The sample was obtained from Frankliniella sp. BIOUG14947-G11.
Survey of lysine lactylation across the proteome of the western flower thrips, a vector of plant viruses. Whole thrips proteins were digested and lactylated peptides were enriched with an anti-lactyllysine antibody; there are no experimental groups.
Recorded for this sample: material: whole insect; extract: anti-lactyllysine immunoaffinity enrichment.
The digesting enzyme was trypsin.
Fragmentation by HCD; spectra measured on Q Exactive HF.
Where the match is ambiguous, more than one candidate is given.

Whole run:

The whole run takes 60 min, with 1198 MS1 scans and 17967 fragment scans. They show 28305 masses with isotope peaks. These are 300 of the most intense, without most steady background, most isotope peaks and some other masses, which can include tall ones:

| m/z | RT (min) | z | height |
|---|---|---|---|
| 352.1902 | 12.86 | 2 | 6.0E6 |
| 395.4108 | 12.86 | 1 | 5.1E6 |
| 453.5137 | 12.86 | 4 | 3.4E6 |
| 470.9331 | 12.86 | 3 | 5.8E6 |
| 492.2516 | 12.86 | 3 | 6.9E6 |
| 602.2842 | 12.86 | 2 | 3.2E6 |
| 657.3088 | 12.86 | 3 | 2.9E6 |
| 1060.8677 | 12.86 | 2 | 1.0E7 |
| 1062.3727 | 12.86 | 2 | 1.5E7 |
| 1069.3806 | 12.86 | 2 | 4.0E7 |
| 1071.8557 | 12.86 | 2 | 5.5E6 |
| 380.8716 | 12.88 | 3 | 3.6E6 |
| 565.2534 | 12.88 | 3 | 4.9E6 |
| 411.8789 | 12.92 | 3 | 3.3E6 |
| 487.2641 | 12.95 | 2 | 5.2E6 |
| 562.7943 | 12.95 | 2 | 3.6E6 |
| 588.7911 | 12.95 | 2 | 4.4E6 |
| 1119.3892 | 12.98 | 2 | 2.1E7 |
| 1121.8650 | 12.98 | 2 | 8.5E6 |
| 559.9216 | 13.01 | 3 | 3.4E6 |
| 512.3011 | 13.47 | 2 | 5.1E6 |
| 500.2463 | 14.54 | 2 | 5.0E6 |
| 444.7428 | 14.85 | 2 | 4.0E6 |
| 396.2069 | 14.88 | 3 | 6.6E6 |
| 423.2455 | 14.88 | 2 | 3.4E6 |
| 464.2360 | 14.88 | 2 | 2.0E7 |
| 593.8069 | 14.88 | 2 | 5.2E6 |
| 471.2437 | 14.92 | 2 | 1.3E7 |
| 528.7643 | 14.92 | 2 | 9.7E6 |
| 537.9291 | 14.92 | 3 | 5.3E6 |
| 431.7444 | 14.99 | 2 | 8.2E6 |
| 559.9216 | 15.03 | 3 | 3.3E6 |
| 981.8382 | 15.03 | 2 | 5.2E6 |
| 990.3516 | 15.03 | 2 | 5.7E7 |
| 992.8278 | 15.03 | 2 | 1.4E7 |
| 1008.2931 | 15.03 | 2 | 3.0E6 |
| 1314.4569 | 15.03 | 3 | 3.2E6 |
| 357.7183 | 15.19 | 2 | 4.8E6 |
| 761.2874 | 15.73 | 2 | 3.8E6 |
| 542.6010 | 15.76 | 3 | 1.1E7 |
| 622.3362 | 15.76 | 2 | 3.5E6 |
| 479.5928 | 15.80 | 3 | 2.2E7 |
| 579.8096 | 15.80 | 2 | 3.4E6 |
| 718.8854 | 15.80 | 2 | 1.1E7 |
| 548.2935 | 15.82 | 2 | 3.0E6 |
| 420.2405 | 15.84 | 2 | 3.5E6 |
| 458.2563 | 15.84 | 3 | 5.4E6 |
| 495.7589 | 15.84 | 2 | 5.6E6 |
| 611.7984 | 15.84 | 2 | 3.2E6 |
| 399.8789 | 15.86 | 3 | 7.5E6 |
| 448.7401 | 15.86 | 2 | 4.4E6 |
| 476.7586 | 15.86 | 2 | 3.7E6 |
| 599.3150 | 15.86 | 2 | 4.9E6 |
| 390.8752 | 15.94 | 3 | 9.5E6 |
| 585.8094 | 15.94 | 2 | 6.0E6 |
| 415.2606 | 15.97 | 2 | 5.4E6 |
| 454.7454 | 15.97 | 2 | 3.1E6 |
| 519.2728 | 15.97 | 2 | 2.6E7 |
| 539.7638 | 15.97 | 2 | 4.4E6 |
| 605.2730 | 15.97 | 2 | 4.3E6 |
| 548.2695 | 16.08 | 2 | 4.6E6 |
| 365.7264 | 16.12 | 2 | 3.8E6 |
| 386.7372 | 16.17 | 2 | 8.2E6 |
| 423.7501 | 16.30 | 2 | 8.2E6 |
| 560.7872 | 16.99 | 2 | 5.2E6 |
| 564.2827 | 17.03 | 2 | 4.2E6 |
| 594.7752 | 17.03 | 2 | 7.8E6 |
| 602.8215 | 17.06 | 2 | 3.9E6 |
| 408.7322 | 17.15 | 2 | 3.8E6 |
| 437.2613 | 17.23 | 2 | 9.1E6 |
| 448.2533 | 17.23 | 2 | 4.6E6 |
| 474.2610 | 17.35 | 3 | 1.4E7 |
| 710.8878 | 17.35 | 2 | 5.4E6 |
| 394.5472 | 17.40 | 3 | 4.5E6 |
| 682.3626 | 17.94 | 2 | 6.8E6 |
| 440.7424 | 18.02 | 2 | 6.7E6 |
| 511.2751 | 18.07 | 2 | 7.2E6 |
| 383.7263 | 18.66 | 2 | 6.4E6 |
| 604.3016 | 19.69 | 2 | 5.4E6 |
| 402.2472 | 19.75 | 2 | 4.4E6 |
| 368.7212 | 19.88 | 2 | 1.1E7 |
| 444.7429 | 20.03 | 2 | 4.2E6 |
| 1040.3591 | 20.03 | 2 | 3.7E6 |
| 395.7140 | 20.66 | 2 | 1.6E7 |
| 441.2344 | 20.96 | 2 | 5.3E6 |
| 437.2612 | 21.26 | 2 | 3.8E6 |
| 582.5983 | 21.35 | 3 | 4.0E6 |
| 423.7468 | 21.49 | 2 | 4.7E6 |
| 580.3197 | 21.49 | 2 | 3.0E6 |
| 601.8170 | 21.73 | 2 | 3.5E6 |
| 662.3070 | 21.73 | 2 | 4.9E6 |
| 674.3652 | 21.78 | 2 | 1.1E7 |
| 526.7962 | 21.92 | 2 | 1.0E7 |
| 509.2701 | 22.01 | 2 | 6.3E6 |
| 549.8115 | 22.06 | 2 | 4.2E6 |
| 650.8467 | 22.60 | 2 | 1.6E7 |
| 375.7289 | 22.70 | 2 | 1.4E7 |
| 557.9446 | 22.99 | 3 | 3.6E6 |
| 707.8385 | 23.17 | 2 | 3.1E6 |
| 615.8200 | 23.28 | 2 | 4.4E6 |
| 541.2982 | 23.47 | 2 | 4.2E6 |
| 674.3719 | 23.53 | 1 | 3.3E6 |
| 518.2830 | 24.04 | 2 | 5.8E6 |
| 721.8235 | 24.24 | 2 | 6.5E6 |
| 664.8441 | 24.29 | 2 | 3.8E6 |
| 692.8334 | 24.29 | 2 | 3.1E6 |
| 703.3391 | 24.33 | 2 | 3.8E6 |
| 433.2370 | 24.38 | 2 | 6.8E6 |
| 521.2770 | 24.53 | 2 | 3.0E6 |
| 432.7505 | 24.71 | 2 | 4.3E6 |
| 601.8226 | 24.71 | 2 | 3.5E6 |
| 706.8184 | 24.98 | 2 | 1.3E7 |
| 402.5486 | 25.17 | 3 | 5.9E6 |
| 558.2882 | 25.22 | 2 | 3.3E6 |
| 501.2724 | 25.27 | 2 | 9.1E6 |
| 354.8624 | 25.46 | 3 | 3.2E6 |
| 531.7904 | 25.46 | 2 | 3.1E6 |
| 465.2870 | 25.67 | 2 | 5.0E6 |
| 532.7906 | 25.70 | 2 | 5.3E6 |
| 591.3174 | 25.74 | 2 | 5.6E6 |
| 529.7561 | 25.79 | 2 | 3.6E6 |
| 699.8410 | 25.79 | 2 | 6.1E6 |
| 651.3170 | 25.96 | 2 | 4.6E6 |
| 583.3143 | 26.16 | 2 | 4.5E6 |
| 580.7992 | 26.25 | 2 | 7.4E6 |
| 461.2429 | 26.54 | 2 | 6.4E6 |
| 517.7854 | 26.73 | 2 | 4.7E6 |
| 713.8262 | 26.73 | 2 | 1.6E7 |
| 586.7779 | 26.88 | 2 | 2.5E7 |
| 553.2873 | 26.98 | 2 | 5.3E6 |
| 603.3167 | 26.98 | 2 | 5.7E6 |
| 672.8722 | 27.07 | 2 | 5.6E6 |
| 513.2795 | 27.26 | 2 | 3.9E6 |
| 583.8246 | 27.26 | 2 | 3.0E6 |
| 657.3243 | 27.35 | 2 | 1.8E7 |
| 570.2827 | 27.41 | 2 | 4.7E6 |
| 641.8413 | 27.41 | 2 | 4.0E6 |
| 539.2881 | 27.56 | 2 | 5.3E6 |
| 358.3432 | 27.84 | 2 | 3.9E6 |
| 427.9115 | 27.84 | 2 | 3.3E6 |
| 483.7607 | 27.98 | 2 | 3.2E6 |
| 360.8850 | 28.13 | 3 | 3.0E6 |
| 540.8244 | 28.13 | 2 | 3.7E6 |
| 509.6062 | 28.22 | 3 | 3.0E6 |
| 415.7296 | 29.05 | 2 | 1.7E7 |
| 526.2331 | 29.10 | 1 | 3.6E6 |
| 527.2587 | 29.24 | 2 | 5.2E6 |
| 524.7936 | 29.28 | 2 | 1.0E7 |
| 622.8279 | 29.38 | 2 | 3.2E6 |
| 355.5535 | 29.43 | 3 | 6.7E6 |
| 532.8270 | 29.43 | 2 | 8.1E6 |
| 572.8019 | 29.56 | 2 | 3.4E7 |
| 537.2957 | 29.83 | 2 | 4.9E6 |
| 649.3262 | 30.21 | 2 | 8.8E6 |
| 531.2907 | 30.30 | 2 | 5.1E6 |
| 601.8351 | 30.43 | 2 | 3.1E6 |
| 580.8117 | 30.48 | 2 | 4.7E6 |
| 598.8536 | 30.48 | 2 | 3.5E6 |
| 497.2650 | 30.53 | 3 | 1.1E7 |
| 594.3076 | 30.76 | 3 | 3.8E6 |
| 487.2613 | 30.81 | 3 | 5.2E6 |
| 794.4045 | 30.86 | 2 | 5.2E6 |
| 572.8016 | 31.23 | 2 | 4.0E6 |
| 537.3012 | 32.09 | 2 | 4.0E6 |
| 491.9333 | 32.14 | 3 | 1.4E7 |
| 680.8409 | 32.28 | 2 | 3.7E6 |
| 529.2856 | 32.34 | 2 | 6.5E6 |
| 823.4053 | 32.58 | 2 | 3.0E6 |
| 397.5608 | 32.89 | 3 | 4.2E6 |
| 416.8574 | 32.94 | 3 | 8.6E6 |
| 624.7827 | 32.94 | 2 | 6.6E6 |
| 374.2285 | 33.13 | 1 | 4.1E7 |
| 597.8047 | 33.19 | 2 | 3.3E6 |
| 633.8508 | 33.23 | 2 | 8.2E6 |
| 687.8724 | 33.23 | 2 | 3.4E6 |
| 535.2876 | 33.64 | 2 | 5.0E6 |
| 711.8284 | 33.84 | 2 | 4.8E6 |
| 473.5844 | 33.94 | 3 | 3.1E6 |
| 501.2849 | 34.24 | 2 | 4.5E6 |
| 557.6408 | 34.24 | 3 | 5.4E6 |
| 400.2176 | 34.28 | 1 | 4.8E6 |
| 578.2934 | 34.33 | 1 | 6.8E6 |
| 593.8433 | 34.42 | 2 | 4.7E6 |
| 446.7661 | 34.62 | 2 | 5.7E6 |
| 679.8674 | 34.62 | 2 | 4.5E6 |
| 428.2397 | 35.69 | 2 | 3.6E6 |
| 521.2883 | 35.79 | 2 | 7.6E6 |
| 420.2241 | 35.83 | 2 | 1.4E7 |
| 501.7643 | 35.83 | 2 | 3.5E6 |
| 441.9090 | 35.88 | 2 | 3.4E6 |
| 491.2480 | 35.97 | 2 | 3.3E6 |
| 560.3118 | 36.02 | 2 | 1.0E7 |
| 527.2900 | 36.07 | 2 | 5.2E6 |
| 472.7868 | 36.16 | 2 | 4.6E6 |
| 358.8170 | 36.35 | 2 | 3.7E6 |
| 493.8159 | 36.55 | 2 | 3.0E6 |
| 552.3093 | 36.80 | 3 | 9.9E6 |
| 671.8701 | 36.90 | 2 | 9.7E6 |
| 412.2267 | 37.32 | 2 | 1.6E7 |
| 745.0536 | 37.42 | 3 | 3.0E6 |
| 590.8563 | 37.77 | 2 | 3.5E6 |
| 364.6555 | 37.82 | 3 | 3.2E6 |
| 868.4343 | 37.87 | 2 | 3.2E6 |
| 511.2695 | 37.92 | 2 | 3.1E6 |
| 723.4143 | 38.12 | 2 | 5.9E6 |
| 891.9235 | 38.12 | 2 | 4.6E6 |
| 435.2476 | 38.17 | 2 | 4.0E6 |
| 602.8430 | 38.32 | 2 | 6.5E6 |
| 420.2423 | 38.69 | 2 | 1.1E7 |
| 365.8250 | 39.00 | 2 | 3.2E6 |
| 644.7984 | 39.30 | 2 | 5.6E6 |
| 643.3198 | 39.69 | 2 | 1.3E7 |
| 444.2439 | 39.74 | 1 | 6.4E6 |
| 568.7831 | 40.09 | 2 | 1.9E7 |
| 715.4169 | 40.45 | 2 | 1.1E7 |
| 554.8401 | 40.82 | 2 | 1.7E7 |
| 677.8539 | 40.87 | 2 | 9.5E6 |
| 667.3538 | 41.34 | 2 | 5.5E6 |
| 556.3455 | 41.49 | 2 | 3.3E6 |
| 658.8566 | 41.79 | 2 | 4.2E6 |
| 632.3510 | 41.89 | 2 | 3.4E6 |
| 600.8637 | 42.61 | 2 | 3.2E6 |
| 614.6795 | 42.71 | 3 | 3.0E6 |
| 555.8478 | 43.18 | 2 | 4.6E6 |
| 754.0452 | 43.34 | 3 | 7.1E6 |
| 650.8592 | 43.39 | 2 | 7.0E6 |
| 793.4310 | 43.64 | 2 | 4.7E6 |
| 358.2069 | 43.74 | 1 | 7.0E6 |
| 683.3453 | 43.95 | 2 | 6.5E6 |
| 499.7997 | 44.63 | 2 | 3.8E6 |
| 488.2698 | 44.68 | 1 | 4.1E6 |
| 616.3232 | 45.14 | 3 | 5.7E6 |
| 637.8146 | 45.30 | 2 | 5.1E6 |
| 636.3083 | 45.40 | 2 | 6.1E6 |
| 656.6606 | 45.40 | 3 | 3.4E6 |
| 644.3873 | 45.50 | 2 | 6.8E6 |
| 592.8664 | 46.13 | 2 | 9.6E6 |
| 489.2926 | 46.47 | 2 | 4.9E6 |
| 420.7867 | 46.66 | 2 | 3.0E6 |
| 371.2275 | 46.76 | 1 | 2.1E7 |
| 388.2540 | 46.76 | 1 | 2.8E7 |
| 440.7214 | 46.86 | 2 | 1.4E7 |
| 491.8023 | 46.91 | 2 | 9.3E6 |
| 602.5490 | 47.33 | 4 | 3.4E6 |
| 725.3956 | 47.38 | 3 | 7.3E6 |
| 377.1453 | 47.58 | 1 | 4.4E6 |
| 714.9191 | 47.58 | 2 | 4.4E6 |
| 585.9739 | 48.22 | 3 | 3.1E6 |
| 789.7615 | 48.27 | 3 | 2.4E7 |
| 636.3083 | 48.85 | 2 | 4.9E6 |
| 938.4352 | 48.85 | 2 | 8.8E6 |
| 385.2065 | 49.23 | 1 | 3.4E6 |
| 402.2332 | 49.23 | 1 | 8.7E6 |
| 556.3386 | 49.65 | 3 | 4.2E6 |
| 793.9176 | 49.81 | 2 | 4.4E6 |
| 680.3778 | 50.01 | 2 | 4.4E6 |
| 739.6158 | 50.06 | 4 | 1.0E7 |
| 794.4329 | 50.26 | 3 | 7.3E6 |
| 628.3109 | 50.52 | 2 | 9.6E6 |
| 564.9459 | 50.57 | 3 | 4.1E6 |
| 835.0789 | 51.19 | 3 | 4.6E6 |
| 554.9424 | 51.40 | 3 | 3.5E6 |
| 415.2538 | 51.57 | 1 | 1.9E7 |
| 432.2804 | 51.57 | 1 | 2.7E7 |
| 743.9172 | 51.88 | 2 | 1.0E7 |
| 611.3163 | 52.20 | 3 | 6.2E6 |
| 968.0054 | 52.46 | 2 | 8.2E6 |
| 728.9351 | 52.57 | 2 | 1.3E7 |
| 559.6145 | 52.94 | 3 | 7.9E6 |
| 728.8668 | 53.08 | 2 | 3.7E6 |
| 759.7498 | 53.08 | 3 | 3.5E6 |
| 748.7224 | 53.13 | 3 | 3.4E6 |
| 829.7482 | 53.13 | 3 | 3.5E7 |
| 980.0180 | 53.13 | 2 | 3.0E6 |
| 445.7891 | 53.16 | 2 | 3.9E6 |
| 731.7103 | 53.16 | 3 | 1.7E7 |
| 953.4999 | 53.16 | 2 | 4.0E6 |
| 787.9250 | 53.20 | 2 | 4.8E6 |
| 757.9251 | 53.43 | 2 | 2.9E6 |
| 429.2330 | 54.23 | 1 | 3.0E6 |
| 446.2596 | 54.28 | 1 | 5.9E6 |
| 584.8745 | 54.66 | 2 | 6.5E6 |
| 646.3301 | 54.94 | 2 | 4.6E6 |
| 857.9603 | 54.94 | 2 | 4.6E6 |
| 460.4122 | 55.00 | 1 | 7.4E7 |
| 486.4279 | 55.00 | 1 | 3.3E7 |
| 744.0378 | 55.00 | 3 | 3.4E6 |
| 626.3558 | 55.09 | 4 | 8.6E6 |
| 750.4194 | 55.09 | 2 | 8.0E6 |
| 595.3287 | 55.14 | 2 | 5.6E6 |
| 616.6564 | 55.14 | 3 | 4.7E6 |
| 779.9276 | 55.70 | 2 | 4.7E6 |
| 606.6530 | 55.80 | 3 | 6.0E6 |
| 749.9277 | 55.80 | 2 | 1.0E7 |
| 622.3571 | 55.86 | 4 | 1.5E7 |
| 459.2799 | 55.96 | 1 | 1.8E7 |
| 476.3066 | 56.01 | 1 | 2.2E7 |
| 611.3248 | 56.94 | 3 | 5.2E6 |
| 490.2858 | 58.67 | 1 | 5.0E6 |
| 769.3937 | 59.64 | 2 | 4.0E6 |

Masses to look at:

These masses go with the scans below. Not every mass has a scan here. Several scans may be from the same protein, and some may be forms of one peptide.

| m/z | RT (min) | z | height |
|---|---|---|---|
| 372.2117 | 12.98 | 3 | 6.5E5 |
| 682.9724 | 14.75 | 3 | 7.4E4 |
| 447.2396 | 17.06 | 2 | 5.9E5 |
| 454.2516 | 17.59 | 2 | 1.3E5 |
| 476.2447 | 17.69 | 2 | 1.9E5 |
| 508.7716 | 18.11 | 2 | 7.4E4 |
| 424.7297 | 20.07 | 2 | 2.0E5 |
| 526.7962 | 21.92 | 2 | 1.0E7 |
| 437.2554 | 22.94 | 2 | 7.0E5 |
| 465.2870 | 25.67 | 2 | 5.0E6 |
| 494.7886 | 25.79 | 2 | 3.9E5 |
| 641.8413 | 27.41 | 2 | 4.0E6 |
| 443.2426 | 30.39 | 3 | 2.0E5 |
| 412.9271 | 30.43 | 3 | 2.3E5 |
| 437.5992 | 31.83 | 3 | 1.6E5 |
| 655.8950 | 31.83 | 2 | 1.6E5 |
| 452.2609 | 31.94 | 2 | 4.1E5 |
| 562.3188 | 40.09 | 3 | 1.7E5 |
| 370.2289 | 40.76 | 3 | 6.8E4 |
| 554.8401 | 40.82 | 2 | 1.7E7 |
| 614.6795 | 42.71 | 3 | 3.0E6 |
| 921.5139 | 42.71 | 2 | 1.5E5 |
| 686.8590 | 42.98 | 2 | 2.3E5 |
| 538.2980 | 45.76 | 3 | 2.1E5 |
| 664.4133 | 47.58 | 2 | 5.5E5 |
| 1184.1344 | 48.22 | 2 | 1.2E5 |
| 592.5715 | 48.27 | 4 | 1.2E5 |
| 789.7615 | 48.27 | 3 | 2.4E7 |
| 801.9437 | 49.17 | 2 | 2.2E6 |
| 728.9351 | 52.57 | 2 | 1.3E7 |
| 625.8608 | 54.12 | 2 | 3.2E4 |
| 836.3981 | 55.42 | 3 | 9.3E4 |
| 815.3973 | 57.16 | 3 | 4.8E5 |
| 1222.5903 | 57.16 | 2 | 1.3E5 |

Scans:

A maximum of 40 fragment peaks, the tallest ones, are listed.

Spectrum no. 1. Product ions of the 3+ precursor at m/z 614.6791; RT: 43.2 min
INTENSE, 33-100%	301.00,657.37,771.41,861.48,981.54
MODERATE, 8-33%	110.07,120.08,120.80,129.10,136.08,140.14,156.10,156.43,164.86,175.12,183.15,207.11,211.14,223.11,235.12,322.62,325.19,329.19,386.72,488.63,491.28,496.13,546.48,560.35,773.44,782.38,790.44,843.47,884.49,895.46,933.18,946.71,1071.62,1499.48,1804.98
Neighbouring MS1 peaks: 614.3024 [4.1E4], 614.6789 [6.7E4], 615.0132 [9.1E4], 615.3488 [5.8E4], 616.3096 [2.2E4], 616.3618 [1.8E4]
Peptide: HPVLLTEAPLNPK[+72.0211]ANR (probable)
From: Actin, muscle (KUF71_002213, A0AAE1HM91, Frankliniella fusca)
Annotated peaks: y5 (657.37) | y6 (771.41) | b8 (861.48) | y8 (981.54) | y5(2+) (329.19) | b7 (790.44) | internal-PLN (325.19) | y8(2+) (491.28) | internal-PL-CO (183.15) | internal-PL (211.14) | b8-H2O (843.47) | immonium H (110.07) | b5 (560.35) | y7 (884.49) | y1 (175.12) | b10 (1071.62) | b7-H2O(2+) (386.72) | b2 (235.12)

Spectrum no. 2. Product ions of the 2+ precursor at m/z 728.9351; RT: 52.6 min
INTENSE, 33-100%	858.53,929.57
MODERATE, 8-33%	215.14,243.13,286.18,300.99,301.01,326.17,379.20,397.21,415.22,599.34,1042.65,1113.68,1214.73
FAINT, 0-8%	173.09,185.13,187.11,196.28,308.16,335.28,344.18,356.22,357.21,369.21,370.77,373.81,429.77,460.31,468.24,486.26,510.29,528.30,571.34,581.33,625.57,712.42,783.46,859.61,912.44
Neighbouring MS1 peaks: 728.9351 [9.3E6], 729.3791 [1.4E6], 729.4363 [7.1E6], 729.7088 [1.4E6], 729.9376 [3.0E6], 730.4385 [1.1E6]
Peptide: EITALAPSTIK[+72.0211]IK (favoured); alternatively EITALAPSTIKIK[+72.0211] (outside chance)
From: Actin, muscle (KUF71_002213, A0AAE1HM91, Frankliniella fusca)
Annotated peaks for the leading candidate: y7 (858.53) | y8 (929.57) | b4-H2O (397.21) | a2 (215.14) | y9 (1042.65) | b4 (415.22) | b6 (599.34) | b3-H2O (326.17) | y11 (1214.73) | b2 (243.13) | internal-ITA (286.18) | y10 (1113.68) | internal-TA (173.09) | y7(2+) (429.77) | b3 (344.18) | b5-H2O (510.29) | internal-PSTIK[+72.0211]I (712.42) | b5 (528.30) | y3 (460.31) | internal-LAPS (369.21) | a6 (571.34) | b6-H2O (581.33) | internal-TALA (357.21) | internal-AL (185.13)

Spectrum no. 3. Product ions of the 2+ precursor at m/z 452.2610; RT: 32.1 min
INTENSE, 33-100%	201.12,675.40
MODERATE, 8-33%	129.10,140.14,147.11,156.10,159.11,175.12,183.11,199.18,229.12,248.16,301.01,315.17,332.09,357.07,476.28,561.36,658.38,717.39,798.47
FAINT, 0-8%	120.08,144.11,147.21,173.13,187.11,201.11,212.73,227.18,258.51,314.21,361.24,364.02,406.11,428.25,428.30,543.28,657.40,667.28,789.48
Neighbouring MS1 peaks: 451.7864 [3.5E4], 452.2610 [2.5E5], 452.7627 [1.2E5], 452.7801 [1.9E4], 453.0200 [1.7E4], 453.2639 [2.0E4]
Peptide: DLNK[+72.0211]LTK (probable)
From: Trifunctional enzyme subunit alpha, mitochondrial (LOC113206808, A0A6J1SCD5, Frankliniella occidentalis)
Annotated peaks: a2 (201.12) | y5 (675.40) | a3 (315.17) | y1 (147.11) | y5-NH3 (658.38) | y1-H2O (129.10) | y4 (561.36) | y2 (248.16) | b2 (229.12) | internal-LNK[+72.0211] (428.25) | y3 (361.24) | b4 (543.28) | internal-K[+72.0211]L (314.21) | y5-H2O (657.40)

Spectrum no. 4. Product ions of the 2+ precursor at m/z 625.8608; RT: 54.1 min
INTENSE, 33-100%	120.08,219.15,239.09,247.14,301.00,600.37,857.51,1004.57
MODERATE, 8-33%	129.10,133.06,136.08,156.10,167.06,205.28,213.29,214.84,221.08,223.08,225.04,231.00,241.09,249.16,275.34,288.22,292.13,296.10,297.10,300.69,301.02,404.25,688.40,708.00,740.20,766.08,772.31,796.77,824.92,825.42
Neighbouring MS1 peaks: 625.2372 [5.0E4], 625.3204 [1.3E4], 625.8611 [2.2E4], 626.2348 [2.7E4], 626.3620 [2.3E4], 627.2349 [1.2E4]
Peptide: VFFGSLPVK[+72.0211]GK (outside chance)
From: sphinganine-1-phosphate aldolase (LOC113217708, A0A6J1TS52, Frankliniella occidentalis), if the peptide is right
Annotated peaks: immonium F (120.08) | a2 (219.15) | y5 (600.37) | y9 (1004.57) | b2 (247.14) | y8 (857.51) | y1-H2O (129.10) | y5(2+) (300.69) | internal-FGS (292.13) | y3 (404.25)

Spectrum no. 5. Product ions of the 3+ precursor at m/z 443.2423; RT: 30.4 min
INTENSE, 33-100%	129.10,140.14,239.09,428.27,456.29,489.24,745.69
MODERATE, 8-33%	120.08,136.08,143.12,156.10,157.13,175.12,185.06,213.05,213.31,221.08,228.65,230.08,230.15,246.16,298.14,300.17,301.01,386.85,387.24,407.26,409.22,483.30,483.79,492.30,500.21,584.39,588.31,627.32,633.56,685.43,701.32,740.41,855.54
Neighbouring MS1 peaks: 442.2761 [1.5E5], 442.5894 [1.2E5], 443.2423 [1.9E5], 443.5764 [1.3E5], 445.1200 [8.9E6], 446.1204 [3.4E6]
Peptide: AK[+72.0211]HFALVNEAR (probable)
From: Uncharacterized protein LOC113217433 (LOC113217433, A0A6J1TK41, Frankliniella occidentalis)
Annotated peaks: y4 (489.24) | b5 (627.32) | b6 (740.41) | y1 (175.12) | y2 (246.16) | immonium F (120.08) | y5 (588.31) | b3 (409.22)

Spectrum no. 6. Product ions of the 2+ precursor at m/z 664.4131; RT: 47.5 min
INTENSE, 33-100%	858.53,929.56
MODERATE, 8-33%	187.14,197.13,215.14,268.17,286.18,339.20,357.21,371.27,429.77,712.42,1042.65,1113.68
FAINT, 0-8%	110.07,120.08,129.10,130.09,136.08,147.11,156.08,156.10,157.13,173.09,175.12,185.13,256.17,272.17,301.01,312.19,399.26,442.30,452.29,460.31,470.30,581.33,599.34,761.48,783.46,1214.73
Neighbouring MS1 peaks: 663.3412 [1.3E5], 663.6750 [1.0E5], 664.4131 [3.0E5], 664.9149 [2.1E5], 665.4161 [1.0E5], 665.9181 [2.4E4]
Peptide: ITALAPSTIK[+72.0211]IK (probable)
From: Actin, muscle (KUF71_002213, A0AAE1HM91, Frankliniella fusca)
Annotated peaks: y7 (858.53) | y8 (929.56) | b3-H2O (268.17) | internal-TALA (357.21) | b3 (286.18) | y10 (1113.68) | b2-H2O (197.13) | y9 (1042.65) | a2 (187.14) | b2 (215.14) | y7(2+) (429.77) | a4 (371.27) | internal-PSTIK[+72.0211]I (712.42) | internal-AL (185.13) | internal-PSTIK[+72.0211] (599.34) | b4 (399.26) | b5 (470.30) | y3 (460.31) | internal-AL-CO (157.13) | y3-H2O (442.30) | b5-H2O (452.29) | internal-ALA (256.17) | y6 (761.48) | y11 (1214.73) | y1-H2O (129.10) | y1-NH3 (130.09) | y1 (147.11) | internal-TA (173.09)

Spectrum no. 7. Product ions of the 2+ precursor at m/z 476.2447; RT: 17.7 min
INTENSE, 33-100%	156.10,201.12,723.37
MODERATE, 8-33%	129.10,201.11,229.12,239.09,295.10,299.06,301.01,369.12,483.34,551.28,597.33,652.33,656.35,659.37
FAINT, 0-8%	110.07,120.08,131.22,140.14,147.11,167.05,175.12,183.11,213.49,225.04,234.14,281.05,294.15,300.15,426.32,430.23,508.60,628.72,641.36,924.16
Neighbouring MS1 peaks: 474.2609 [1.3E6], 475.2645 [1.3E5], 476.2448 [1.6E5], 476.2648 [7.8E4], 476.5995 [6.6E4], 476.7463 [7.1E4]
Peptide: DIATGK[+72.0211]M[+15.9949]K (probable)
From: Trifunctional enzyme subunit alpha, mitochondrial (LOC113206808, A0A6J1SCD5, Frankliniella occidentalis)
Annotated peaks: a2 (201.12) | y6 (723.37) | b2 (229.12) | y6-CH4SO (659.37) | y5 (652.33) | y1-H2O (129.10) | y4 (551.28) | y2 (294.15) | y1 (147.11) | b3 (300.15)

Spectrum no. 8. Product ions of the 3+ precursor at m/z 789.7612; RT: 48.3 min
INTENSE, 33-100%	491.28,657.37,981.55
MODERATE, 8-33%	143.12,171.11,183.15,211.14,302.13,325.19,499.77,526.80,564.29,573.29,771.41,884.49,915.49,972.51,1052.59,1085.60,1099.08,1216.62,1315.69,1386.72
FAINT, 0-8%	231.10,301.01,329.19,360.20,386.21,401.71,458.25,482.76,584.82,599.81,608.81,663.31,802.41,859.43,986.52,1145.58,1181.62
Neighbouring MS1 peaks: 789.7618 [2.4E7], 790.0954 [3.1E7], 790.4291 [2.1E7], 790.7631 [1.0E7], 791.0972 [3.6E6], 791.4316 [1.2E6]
Against scan 1, this peptide measures about 525.25 Da heavier. Shared peaks include scan 1's y5, y5(2+), y6, y7, y8 and y8(2+). Shifted by that mass: that scan's b5 to 1085.60 (b10 here), b7 to 1315.69 (b12 here), b8 to 1386.72 (b13 here).
Peptide: VAPEEHPVLLTEAPLNPK[+72.0211]ANR (probable)
From: Actin, muscle (KUF71_002213, A0AAE1HM91, Frankliniella fusca)
Annotated peaks: y8 (981.55) | y5 (657.37) | y8(2+) (491.28) | y6 (771.41) | b13 (1386.72) | y9 (1052.59) | b10 (1085.60) | internal-PLN (325.19) | b9 (972.51) | y7 (884.49) | a2 (143.12) | b2 (171.11) | y9(2+) (526.80) | internal-PL-CO (183.15) | internal-PL (211.14) | y19(2+) (1099.08) | internal-TEA (302.13) | b12 (1315.69) | y10 (1181.62) | internal-TE (231.10) | y5(2+) (329.19) | y8-NH3(2+) (482.76) | b11-H2O(2+) (584.82) | b8 (859.43) | y6(2+) (386.21) | y3 (360.20) | b6 (663.31)

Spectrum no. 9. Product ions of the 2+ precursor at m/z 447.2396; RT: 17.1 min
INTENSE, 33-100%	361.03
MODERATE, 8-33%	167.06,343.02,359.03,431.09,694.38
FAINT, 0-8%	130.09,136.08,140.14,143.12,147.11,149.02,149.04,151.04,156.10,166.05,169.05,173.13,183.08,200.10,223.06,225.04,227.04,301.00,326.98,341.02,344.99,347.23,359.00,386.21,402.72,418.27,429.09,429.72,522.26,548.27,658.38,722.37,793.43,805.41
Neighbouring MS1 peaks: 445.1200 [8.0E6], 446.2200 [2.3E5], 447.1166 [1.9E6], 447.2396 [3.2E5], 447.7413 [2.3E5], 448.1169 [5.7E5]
Peptide: AQFEAK[+72.0211]K (uncertain)
From: Isocitrate dehydrogenase [NADP] (LOC113202450, A0A6J1RVT2, Frankliniella occidentalis), if the peptide is right
Annotated peaks: y5 (694.38) | b2 (200.10) | b2-NH3 (183.08) | y3 (418.27) | y6-NH3 (805.41) | y2 (347.23) | y1 (147.11) | y6-H2O(2+) (402.72) | y1-NH3 (130.09)

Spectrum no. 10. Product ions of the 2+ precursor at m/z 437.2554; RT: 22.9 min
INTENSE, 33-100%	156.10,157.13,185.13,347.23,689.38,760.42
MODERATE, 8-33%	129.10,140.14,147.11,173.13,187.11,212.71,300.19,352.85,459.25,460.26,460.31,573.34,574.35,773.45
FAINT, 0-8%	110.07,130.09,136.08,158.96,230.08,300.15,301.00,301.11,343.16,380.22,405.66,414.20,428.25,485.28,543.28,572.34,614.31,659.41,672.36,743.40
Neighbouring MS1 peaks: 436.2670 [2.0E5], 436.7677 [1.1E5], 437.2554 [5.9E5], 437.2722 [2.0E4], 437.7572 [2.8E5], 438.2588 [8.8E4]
Peptide: LADNLK[+72.0211]K (probable)
From: Isocitrate dehydrogenase [NADP] (LOC113202450, A0A6J1RVT2, Frankliniella occidentalis)
Annotated peaks: y6 (760.42) | y5 (689.38) | a2 (157.13) | y2 (347.23) | b2 (185.13) | y4 (574.35) | y1 (147.11) | y3 (460.31) | y1-H2O (129.10) | internal-DNL (343.16) | internal-DN (230.08) | b4 (414.20) | internal-DNLK[+72.0211] (543.28) | y5-NH3 (672.36) | y6-NH3 (743.40) | precursor-H2O(2+) (428.25) | y1-NH3 (130.09) | b3 (300.15) | internal-ADN (301.11)

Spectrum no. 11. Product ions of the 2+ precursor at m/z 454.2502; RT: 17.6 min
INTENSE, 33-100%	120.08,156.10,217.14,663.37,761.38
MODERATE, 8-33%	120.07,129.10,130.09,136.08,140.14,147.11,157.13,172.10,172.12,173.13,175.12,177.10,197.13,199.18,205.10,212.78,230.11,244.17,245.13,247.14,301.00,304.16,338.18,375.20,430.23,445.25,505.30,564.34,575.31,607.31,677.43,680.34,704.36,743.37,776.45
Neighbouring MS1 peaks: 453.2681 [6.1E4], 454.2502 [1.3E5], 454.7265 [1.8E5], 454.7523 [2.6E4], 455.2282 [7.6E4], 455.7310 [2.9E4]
Peptide: MLSAAK[+72.0211]SK (probable)
From: Trifunctional enzyme subunit alpha, mitochondrial (LOC113206808, A0A6J1SCD5, Frankliniella occidentalis)
Annotated peaks: y6 (663.37) | a2 (217.14) | b7 (761.38) | internal-SAA (230.11) | precursor-H2O(2+) (445.25) | y7 (776.45) | b2 (245.13) | y1-H2O (129.10) | b7-H2O (743.37) | y1 (147.11) | internal-SAAK[+72.0211] (430.23) | y4 (505.30) | y1-NH3 (130.09)

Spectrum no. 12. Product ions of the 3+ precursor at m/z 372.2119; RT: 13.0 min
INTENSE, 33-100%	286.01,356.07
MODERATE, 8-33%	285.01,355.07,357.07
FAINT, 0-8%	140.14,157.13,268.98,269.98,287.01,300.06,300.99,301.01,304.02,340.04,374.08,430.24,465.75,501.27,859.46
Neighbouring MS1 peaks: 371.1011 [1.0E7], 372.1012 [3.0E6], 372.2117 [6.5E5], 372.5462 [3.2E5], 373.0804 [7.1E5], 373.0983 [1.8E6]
Peptide: IAAGSK[+72.0211]RPDK (outside chance); alternatively IAAGSKRPDK[+72.0211] (outside chance)
From: Trifunctional enzyme subunit alpha, mitochondrial (LOC113206808, A0A6J1SCD5, Frankliniella occidentalis), if the peptide is right
Annotated peaks for the leading candidate: y8(2+) (465.75) | y9(2+) (501.27) | y7(2+) (430.24) | y7 (859.46) | a2 (157.13)

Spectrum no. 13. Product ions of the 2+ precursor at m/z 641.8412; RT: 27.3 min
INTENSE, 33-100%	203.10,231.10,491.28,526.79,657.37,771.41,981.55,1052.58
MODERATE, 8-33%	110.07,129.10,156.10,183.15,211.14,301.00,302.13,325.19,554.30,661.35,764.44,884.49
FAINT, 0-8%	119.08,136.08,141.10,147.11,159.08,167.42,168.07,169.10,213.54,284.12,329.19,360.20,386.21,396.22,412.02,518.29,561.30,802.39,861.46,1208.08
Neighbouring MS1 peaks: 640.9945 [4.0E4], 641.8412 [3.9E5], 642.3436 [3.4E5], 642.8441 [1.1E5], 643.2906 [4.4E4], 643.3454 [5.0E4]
Relative to scan 1, this peptide measures about 559.35 Da lighter. Shared peaks include that scan's y5, y5(2+), y6, y7, y8 and y8(2+). Moved by the same mass: that scan's b7 to 231.10 (b2 here), b8 to 302.13 (b3 here).
Peptide: TEAPLNPK[+72.0211]ANR (probable)
From: Actin, muscle (KUF71_002213, A0AAE1HM91, Frankliniella fusca)
Annotated peaks: y8 (981.55) | y5 (657.37) | b2 (231.10) | y8(2+) (491.28) | y6 (771.41) | y9(2+) (526.79) | a2 (203.10) | y9 (1052.58) | internal-PLN (325.19) | b3 (302.13) | internal-PL-CO (183.15) | internal-PL (211.14) | y7 (884.49) | internal-AP (169.10) | internal-APLN (396.22) | y5(2+) (329.19) | y3 (360.20) | y6(2+) (386.21) | internal-AP-CO (141.10) | y9-NH3(2+) (518.29) | b3-H2O (284.12)

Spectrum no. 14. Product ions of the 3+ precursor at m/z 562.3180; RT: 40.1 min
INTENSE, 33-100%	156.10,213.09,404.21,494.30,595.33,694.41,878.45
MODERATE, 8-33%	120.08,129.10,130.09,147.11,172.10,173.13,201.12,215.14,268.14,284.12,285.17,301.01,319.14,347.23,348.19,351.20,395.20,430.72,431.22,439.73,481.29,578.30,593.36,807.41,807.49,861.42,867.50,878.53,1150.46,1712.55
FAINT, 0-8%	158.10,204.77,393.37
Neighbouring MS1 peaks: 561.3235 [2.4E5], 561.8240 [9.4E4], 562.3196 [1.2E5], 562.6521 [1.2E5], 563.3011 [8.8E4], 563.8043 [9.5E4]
Peptide: QRPVNPDAITVFK[+72.0211]K (probable)
From: Trifunctional enzyme subunit alpha, mitochondrial (LOC113206808, A0A6J1SCD5, Frankliniella occidentalis)
Annotated peaks: y5 (694.41) | b5 (595.33) | y3 (494.30) | b8 (878.45) | b7(2+) (404.21) | internal-PD (213.09) | b7 (807.41) | internal-TV-CO (173.13) | y6 (807.49) | y4 (593.36) | y1-H2O (129.10) | b8(2+) (439.73) | y2 (347.23) | immonium F (120.08) | internal-FK[+72.0211] (348.19) | b2 (285.17) | b5-NH3 (578.30) | b4 (481.29) | internal-PDA (284.12) | b8-NH3 (861.42) | internal-IT (215.14) | y7 (878.53) | b7-H2O(2+) (395.20) | y1 (147.11) | internal-TV (201.12) | b8-NH3(2+) (431.22) | b2-NH3 (268.14) | y1-NH3 (130.09) | b8-H2O(2+) (430.72)

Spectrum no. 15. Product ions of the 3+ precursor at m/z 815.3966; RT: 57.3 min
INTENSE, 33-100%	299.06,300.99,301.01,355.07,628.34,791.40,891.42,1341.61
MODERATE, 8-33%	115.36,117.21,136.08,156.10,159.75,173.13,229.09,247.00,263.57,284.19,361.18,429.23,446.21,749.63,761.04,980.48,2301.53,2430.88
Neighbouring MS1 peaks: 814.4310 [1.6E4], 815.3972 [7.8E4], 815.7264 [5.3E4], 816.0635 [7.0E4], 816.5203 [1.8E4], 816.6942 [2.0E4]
Peptide: K[+86.0368]DLYAN[+0.9840]NVLSGGTTMYPGIADR as its M+1 isotope (outside chance); alternatively K[+86.0368]DLYANN[+0.9840]VLSGGTTMYPGIADR as its M+1 isotope (outside chance)
From: Actin, muscle (KUF71_002213, A0AAE1HM91, Frankliniella fusca), if the peptide is right
Annotated peaks for the leading candidate: y6 (628.34) | y7 (791.40) | immonium Y (136.08) | y3 (361.18)

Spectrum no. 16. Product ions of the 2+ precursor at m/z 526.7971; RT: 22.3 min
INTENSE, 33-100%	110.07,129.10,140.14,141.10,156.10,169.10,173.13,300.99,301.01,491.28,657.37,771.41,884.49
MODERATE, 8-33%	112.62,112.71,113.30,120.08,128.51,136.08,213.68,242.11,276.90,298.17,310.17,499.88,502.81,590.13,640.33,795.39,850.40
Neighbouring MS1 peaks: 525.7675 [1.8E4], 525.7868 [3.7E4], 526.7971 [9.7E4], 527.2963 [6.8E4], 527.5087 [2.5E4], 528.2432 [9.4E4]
Compared with scan 13, the neutral mass is about 230.09 Da lighter. Recurring here: that scan's y5, y6, y7 and y8(2+).
Peptide: APLNPK[+72.0211]ANR (probable)
From: Actin, muscle (KUF71_002213, A0AAE1HM91, Frankliniella fusca)
Annotated peaks: y5 (657.37) | y6 (771.41) | y7 (884.49) | b2 (169.10) | y8(2+) (491.28) | a2 (141.10)

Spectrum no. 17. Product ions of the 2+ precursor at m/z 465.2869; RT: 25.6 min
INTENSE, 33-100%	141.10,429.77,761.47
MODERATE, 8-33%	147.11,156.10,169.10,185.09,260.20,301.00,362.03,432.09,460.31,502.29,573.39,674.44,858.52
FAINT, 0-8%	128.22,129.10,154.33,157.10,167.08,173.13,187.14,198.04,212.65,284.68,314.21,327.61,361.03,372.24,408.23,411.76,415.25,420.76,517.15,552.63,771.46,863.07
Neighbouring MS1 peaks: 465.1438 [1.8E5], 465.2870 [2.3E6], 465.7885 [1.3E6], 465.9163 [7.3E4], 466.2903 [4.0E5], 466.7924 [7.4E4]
Compared with scan 6, the neutral mass is about 398.25 Da lighter. Recurring here: scan 6's y1, y3, y6, y7 and y7(2+).
Peptide: APSTIK[+72.0211]IK (probable)
From: Actin, muscle (KUF71_002213, A0AAE1HM91, Frankliniella fusca)
Annotated peaks: y6 (761.47) | y7(2+) (429.77) | a2 (141.10) | b2 (169.10) | y5 (674.44) | y3 (460.31) | y4 (573.39) | internal-PS (185.09) | y7 (858.52) | internal-STIK[+72.0211] (502.29) | y1 (147.11) | y2 (260.20) | y1-H2O (129.10) | internal-PS-H2O (167.08) | internal-IK[+72.0211] (314.21) | internal-TIK[+72.0211] (415.25) | y7-H2O(2+) (420.76) | y6-H2O(2+) (372.24) | internal-PS-CO (157.10)

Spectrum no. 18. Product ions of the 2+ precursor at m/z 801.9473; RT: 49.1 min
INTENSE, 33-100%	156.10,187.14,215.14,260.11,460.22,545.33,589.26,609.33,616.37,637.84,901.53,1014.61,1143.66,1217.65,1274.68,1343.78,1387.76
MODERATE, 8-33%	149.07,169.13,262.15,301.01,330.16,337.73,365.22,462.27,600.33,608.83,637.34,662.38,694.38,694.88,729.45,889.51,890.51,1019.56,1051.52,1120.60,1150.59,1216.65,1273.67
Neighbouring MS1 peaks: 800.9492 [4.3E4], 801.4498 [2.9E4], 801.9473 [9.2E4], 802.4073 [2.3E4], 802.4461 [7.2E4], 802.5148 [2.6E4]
Peptide: MQK[+72.0211]EITALAPSTIK (probable)
From: Actin, muscle (KUF71_002213, A0AAE1HM91, Frankliniella fusca)
Annotated peaks: y9 (901.53) | y5 (545.33) | y10 (1014.61) | y11 (1143.66) | b3 (460.22) | y12 (1343.78) | b2 (260.11) | b4 (589.26) | y6 (616.37) | y7 (729.45)

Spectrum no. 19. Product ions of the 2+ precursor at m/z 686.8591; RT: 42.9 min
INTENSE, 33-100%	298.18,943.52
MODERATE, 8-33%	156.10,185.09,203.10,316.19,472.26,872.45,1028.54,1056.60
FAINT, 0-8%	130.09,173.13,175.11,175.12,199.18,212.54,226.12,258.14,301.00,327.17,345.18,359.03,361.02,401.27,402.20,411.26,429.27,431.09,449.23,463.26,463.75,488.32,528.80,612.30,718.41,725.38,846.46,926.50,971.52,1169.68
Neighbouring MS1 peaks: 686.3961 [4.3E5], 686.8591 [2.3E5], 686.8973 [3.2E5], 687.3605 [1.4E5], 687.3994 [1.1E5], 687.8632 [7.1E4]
Peptide: SGK[+72.0211]GVFLYSAGSK (uncertain)
From: Trifunctional enzyme subunit alpha, mitochondrial (LOC113206808, A0A6J1SCD5, Frankliniella occidentalis), if the peptide is right
Annotated peaks: y8 (872.45) | y10 (1028.54) | b3 (345.18) | y1-NH3 (130.09) | y5 (449.23) | y9 (971.52) | y6 (612.30) | y7 (725.38) | b3-H2O (327.17) | b4 (402.20)

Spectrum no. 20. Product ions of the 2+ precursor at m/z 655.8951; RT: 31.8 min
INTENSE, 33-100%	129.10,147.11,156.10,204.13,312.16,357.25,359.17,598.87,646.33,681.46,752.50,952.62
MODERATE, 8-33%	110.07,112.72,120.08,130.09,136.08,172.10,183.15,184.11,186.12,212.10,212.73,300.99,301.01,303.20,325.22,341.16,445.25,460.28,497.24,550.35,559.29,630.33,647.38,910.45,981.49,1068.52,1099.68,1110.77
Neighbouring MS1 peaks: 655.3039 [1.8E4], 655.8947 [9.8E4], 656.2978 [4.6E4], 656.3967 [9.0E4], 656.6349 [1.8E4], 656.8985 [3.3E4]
Peptide: NPFK[+72.0211]APVKPIK (probable)
From: Trifunctional enzyme subunit alpha, mitochondrial (LOC113206808, A0A6J1SCD5, Frankliniella occidentalis)
Annotated peaks: y7 (752.50) | y10(2+) (598.87) | y6 (681.46) | y8 (952.62) | y1-H2O (129.10) | y3 (357.25) | b3 (359.17) | y1 (147.11) | immonium F (120.08) | y9 (1099.68) | b2 (212.10) | y9(2+) (550.35) | y1-NH3 (130.09) | internal-PFK[+72.0211] (445.25) | b3-H2O (341.16) | b4 (559.29) | precursor-NH3(2+) (647.38) | internal-PVK (325.22) | b5 (630.33) | a2 (184.11)

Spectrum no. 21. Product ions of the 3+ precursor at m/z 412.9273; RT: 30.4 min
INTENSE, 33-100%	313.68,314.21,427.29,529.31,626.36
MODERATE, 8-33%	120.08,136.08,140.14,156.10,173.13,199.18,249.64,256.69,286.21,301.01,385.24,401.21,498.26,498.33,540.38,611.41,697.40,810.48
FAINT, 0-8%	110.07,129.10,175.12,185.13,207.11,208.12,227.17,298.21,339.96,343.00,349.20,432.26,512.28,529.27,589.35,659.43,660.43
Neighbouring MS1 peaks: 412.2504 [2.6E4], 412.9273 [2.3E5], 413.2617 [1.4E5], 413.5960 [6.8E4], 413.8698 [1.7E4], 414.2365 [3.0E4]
Peptide: IK[+72.0211]IIAPPERK (favoured)
From: Actin, muscle (KUF71_002213, A0AAE1HM91, Frankliniella fusca), if the peptide is right
Annotated peaks: y4 (529.31) | y5(2+) (313.68) | b2 (314.21) | b3 (427.29) | y5 (626.36) | b4 (540.38) | y6 (697.40) | internal-K[+72.0211]IIA (498.33) | a2 (286.21) | b5 (611.41) | internal-II-CO (199.18) | y7 (810.48) | internal-II (227.17) | y3 (432.26) | y3-NH3(2+) (208.12) | y1-H2O (129.10) | internal-IA (185.13) | y4-NH3 (512.28) | y6(2+) (349.20) | internal-IIA (298.21)

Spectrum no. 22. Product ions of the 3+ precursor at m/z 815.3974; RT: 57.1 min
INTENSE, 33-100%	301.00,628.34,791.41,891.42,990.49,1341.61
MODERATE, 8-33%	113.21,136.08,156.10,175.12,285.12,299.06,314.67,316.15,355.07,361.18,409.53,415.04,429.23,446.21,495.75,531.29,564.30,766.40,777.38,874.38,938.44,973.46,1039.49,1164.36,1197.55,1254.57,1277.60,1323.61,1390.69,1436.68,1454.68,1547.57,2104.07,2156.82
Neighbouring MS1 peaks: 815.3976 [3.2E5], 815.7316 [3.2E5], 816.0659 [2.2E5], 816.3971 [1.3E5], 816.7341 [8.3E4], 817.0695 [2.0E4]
Peptide: K[+72.0211]DLYANNVLSGGTTM[+15.9949]YPGIADR (probable)
From: Actin, muscle (KUF71_002213, A0AAE1HM91, Frankliniella fusca)
Annotated peaks: y6 (628.34) | y13 (1341.61) | b7 (891.42) | y7 (791.41) | b8 (990.49) | b3 (429.23) | y1 (175.12) | y3 (361.18) | y8 (938.44) | b7(2+) (446.21) | y14 (1454.68) | b2 (316.15) | b8-NH3 (973.46) | b8(2+) (495.75) | y12 (1254.57) | y9 (1039.49) | y5 (531.29) | b6 (777.38) | immonium Y (136.08) | y11 (1197.55) | y13-H2O (1323.61) | b7-NH3 (874.38) | y6(2+) (314.67) | y14-CH4SO (1390.69) | y14-H2O (1436.68)

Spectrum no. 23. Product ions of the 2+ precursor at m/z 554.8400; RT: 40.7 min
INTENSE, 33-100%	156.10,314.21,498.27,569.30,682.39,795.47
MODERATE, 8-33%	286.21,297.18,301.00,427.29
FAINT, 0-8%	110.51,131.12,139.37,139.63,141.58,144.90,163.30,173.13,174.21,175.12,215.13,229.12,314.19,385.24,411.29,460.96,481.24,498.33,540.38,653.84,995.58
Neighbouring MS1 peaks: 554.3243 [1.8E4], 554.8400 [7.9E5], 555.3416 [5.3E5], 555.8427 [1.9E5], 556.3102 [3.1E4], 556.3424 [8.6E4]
Peptide: IK[+72.0211]IIAPPER (probable)
From: Actin, muscle (KUF71_002213, A0AAE1HM91, Frankliniella fusca)
Annotated peaks: y7 (795.47) | b2 (314.21) | y6 (682.39) | y5 (569.30) | y4 (498.27) | b3 (427.29) | a2 (286.21) | b2-NH3 (297.18) | y4-NH3 (481.24) | y1 (175.12) | y8 (995.58) | b4 (540.38) | internal-K[+72.0211]IIA (498.33)

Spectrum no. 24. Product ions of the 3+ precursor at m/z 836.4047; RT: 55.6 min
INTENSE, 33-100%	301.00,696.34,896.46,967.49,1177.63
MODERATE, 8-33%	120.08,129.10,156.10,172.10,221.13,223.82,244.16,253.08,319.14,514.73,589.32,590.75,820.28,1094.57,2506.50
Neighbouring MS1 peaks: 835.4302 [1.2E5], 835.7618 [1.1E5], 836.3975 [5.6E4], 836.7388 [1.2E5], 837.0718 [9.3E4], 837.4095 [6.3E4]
Peptide: MHQQGK[+86.0368]ETSTN[+0.9840]PIASIYAWTR as its M+1 isotope (outside chance); alternatively MHQQ[+0.9840]GK[+86.0368]ETSTNPIASIYAWTR as its M+1 isotope (outside chance)
From: Isocitrate dehydrogenase [NADP] (LOC113202450, A0A6J1RVT2, Frankliniella occidentalis), if the peptide is right
Annotated peaks for the leading candidate: y5 (696.34) | y8 (967.49) | y10 (1177.63) | y7 (896.46) | y10(2+) (589.32)

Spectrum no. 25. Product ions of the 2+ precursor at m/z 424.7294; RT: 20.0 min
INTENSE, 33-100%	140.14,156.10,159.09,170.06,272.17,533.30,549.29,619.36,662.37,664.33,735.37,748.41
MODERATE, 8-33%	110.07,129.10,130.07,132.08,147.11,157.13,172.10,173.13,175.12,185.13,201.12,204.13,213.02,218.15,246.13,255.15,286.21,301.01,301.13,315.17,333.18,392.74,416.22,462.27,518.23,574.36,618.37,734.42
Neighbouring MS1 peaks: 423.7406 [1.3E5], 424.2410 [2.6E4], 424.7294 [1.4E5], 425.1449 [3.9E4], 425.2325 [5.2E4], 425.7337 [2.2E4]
Peptide: IAMK[+72.0211]DAK (probable)
From: Trifunctional enzyme subunit alpha, mitochondrial (LOC113206808, A0A6J1SCD5, Frankliniella occidentalis)
Annotated peaks: y6 (735.37) | y5 (664.33) | a2 (157.13) | y2-NH3 (201.12) | b2 (185.13) | precursor-NH3(2+) (416.22) | y3-H2O (315.17) | y3 (333.18) | y1-H2O (129.10) | y2 (218.15) | y1 (147.11) | internal-AMK[+72.0211]D (518.23)

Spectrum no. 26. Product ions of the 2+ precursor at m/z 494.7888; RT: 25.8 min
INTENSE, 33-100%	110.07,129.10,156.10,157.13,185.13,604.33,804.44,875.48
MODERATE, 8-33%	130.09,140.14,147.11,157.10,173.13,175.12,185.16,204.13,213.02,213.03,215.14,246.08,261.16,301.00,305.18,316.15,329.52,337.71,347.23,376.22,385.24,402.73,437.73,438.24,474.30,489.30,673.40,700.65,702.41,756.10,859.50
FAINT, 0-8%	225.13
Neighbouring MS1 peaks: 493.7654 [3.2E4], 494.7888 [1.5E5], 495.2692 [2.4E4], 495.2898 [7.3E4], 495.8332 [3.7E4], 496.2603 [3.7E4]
Peptide: IAK[+72.0211]DIATGK (probable)
From: Trifunctional enzyme subunit alpha, mitochondrial (LOC113206808, A0A6J1SCD5, Frankliniella occidentalis)
Annotated peaks: y8 (875.48) | y7 (804.44) | a2 (157.13) | y6 (604.33) | b2 (185.13) | y1-H2O (129.10) | y1 (147.11) | y7(2+) (402.73) | y3 (305.18) | y8(2+) (438.24) | y4 (376.22) | y1-NH3 (130.09) | y2 (204.13) | y5 (489.30) | b3 (385.24) | internal-K[+72.0211]D (316.15)

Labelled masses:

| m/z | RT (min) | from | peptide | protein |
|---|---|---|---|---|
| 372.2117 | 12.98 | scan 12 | IAAGSK[+72.0211]RPDK (only a guess) | Trifunctional enzyme subunit alpha, mitochondrial (A0A6J1SCD5), if the peptide is right |
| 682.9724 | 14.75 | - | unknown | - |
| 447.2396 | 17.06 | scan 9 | AQFEAK[+72.0211]K (only a guess) | Isocitrate dehydrogenase [NADP] (A0A6J1RVT2), if the peptide is right |
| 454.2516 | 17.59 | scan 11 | MLSAAK[+72.0211]SK | Trifunctional enzyme subunit alpha, mitochondrial (A0A6J1SCD5) |
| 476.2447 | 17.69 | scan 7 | DIATGK[+72.0211]M[+15.9949]K | Trifunctional enzyme subunit alpha, mitochondrial (A0A6J1SCD5) |
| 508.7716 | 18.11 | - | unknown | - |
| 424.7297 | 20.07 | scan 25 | IAMK[+72.0211]DAK | Trifunctional enzyme subunit alpha, mitochondrial (A0A6J1SCD5) |
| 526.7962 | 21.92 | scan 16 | APLNPK[+72.0211]ANR | Actin, muscle (A0AAE1HM91) |
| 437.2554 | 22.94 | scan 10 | LADNLK[+72.0211]K | Isocitrate dehydrogenase [NADP] (A0A6J1RVT2) |
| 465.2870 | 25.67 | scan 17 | APSTIK[+72.0211]IK | Actin, muscle (A0AAE1HM91) |
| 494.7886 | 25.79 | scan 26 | IAK[+72.0211]DIATGK | Trifunctional enzyme subunit alpha, mitochondrial (A0A6J1SCD5) |
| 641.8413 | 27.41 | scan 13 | TEAPLNPK[+72.0211]ANR | Actin, muscle (A0AAE1HM91) |
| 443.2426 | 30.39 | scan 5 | AK[+72.0211]HFALVNEAR | Uncharacterized protein LOC113217433 (A0A6J1TK41) |
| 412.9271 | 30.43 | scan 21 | IK[+72.0211]IIAPPERK (uncertain) | Actin, muscle (A0AAE1HM91), if the peptide is right |
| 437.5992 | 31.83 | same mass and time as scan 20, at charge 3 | NPFK[+72.0211]APVKPIK | Trifunctional enzyme subunit alpha, mitochondrial (A0A6J1SCD5) |
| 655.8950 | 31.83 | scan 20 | NPFK[+72.0211]APVKPIK | Trifunctional enzyme subunit alpha, mitochondrial (A0A6J1SCD5) |
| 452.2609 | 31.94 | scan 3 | DLNK[+72.0211]LTK | Trifunctional enzyme subunit alpha, mitochondrial (A0A6J1SCD5) |
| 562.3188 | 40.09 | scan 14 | QRPVNPDAITVFK[+72.0211]K | Trifunctional enzyme subunit alpha, mitochondrial (A0A6J1SCD5) |
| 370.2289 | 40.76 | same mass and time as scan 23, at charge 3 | IK[+72.0211]IIAPPER | Actin, muscle (A0AAE1HM91) |
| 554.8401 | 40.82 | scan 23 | IK[+72.0211]IIAPPER | Actin, muscle (A0AAE1HM91) |
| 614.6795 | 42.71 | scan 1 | HPVLLTEAPLNPK[+72.0211]ANR | Actin, muscle (A0AAE1HM91) |
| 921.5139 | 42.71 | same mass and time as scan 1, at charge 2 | HPVLLTEAPLNPK[+72.0211]ANR | Actin, muscle (A0AAE1HM91) |
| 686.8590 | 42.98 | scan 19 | SGK[+72.0211]GVFLYSAGSK (only a guess) | Trifunctional enzyme subunit alpha, mitochondrial (A0A6J1SCD5), if the peptide is right |
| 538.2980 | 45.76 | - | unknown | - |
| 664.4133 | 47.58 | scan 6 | ITALAPSTIK[+72.0211]IK | Actin, muscle (A0AAE1HM91) |
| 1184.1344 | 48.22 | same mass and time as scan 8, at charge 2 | VAPEEHPVLLTEAPLNPK[+72.0211]ANR | Actin, muscle (A0AAE1HM91) |
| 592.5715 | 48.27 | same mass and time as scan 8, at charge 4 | VAPEEHPVLLTEAPLNPK[+72.0211]ANR | Actin, muscle (A0AAE1HM91) |
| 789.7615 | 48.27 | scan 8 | VAPEEHPVLLTEAPLNPK[+72.0211]ANR | Actin, muscle (A0AAE1HM91) |
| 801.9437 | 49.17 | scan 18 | MQK[+72.0211]EITALAPSTIK | Actin, muscle (A0AAE1HM91) |
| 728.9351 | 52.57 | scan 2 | EITALAPSTIK[+72.0211]IK (site uncertain) | Actin, muscle (A0AAE1HM91) |
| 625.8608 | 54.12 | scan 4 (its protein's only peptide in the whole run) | VFFGSLPVK[+72.0211]GK (only a guess) | sphinganine-1-phosphate aldolase (A0A6J1TS52), if the peptide is right (rests on one peptide) |
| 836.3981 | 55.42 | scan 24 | MHQQGK[+86.0368]ETSTN[+0.9840]PIASIYAWTR as its M+1 isotope (only a guess) | Isocitrate dehydrogenase [NADP] (A0A6J1RVT2), if the peptide is right |
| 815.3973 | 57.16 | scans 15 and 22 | K[+72.0211]DLYANNVLSGGTTM[+15.9949]YPGIADR | Actin, muscle (A0AAE1HM91) |
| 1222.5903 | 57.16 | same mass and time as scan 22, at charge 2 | K[+72.0211]DLYANNVLSGGTTM[+15.9949]YPGIADR | Actin, muscle (A0AAE1HM91) |

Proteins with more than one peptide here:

- Scans 1, 2, 6, 8, 13, 16, 17, 18, 22 and 23: 10 peptides of Actin, muscle (KUF71_002213, A0AAE1HM91, Frankliniella fusca). These scans cover residues 97-117 and 292-336 of its 756 residues. Scans 15 and 21 may belong here too.
- Scans 3, 7, 11, 14, 20, 25 and 26: 7 peptides of Trifunctional enzyme subunit alpha, mitochondrial (LOC113206808, A0A6J1SCD5, Frankliniella occidentalis). These scans cover residues 103-110, 157-163, 239-249, 344-354, 562-568 and 637-650 of its 760 residues. Scans 12 and 19 may belong here too.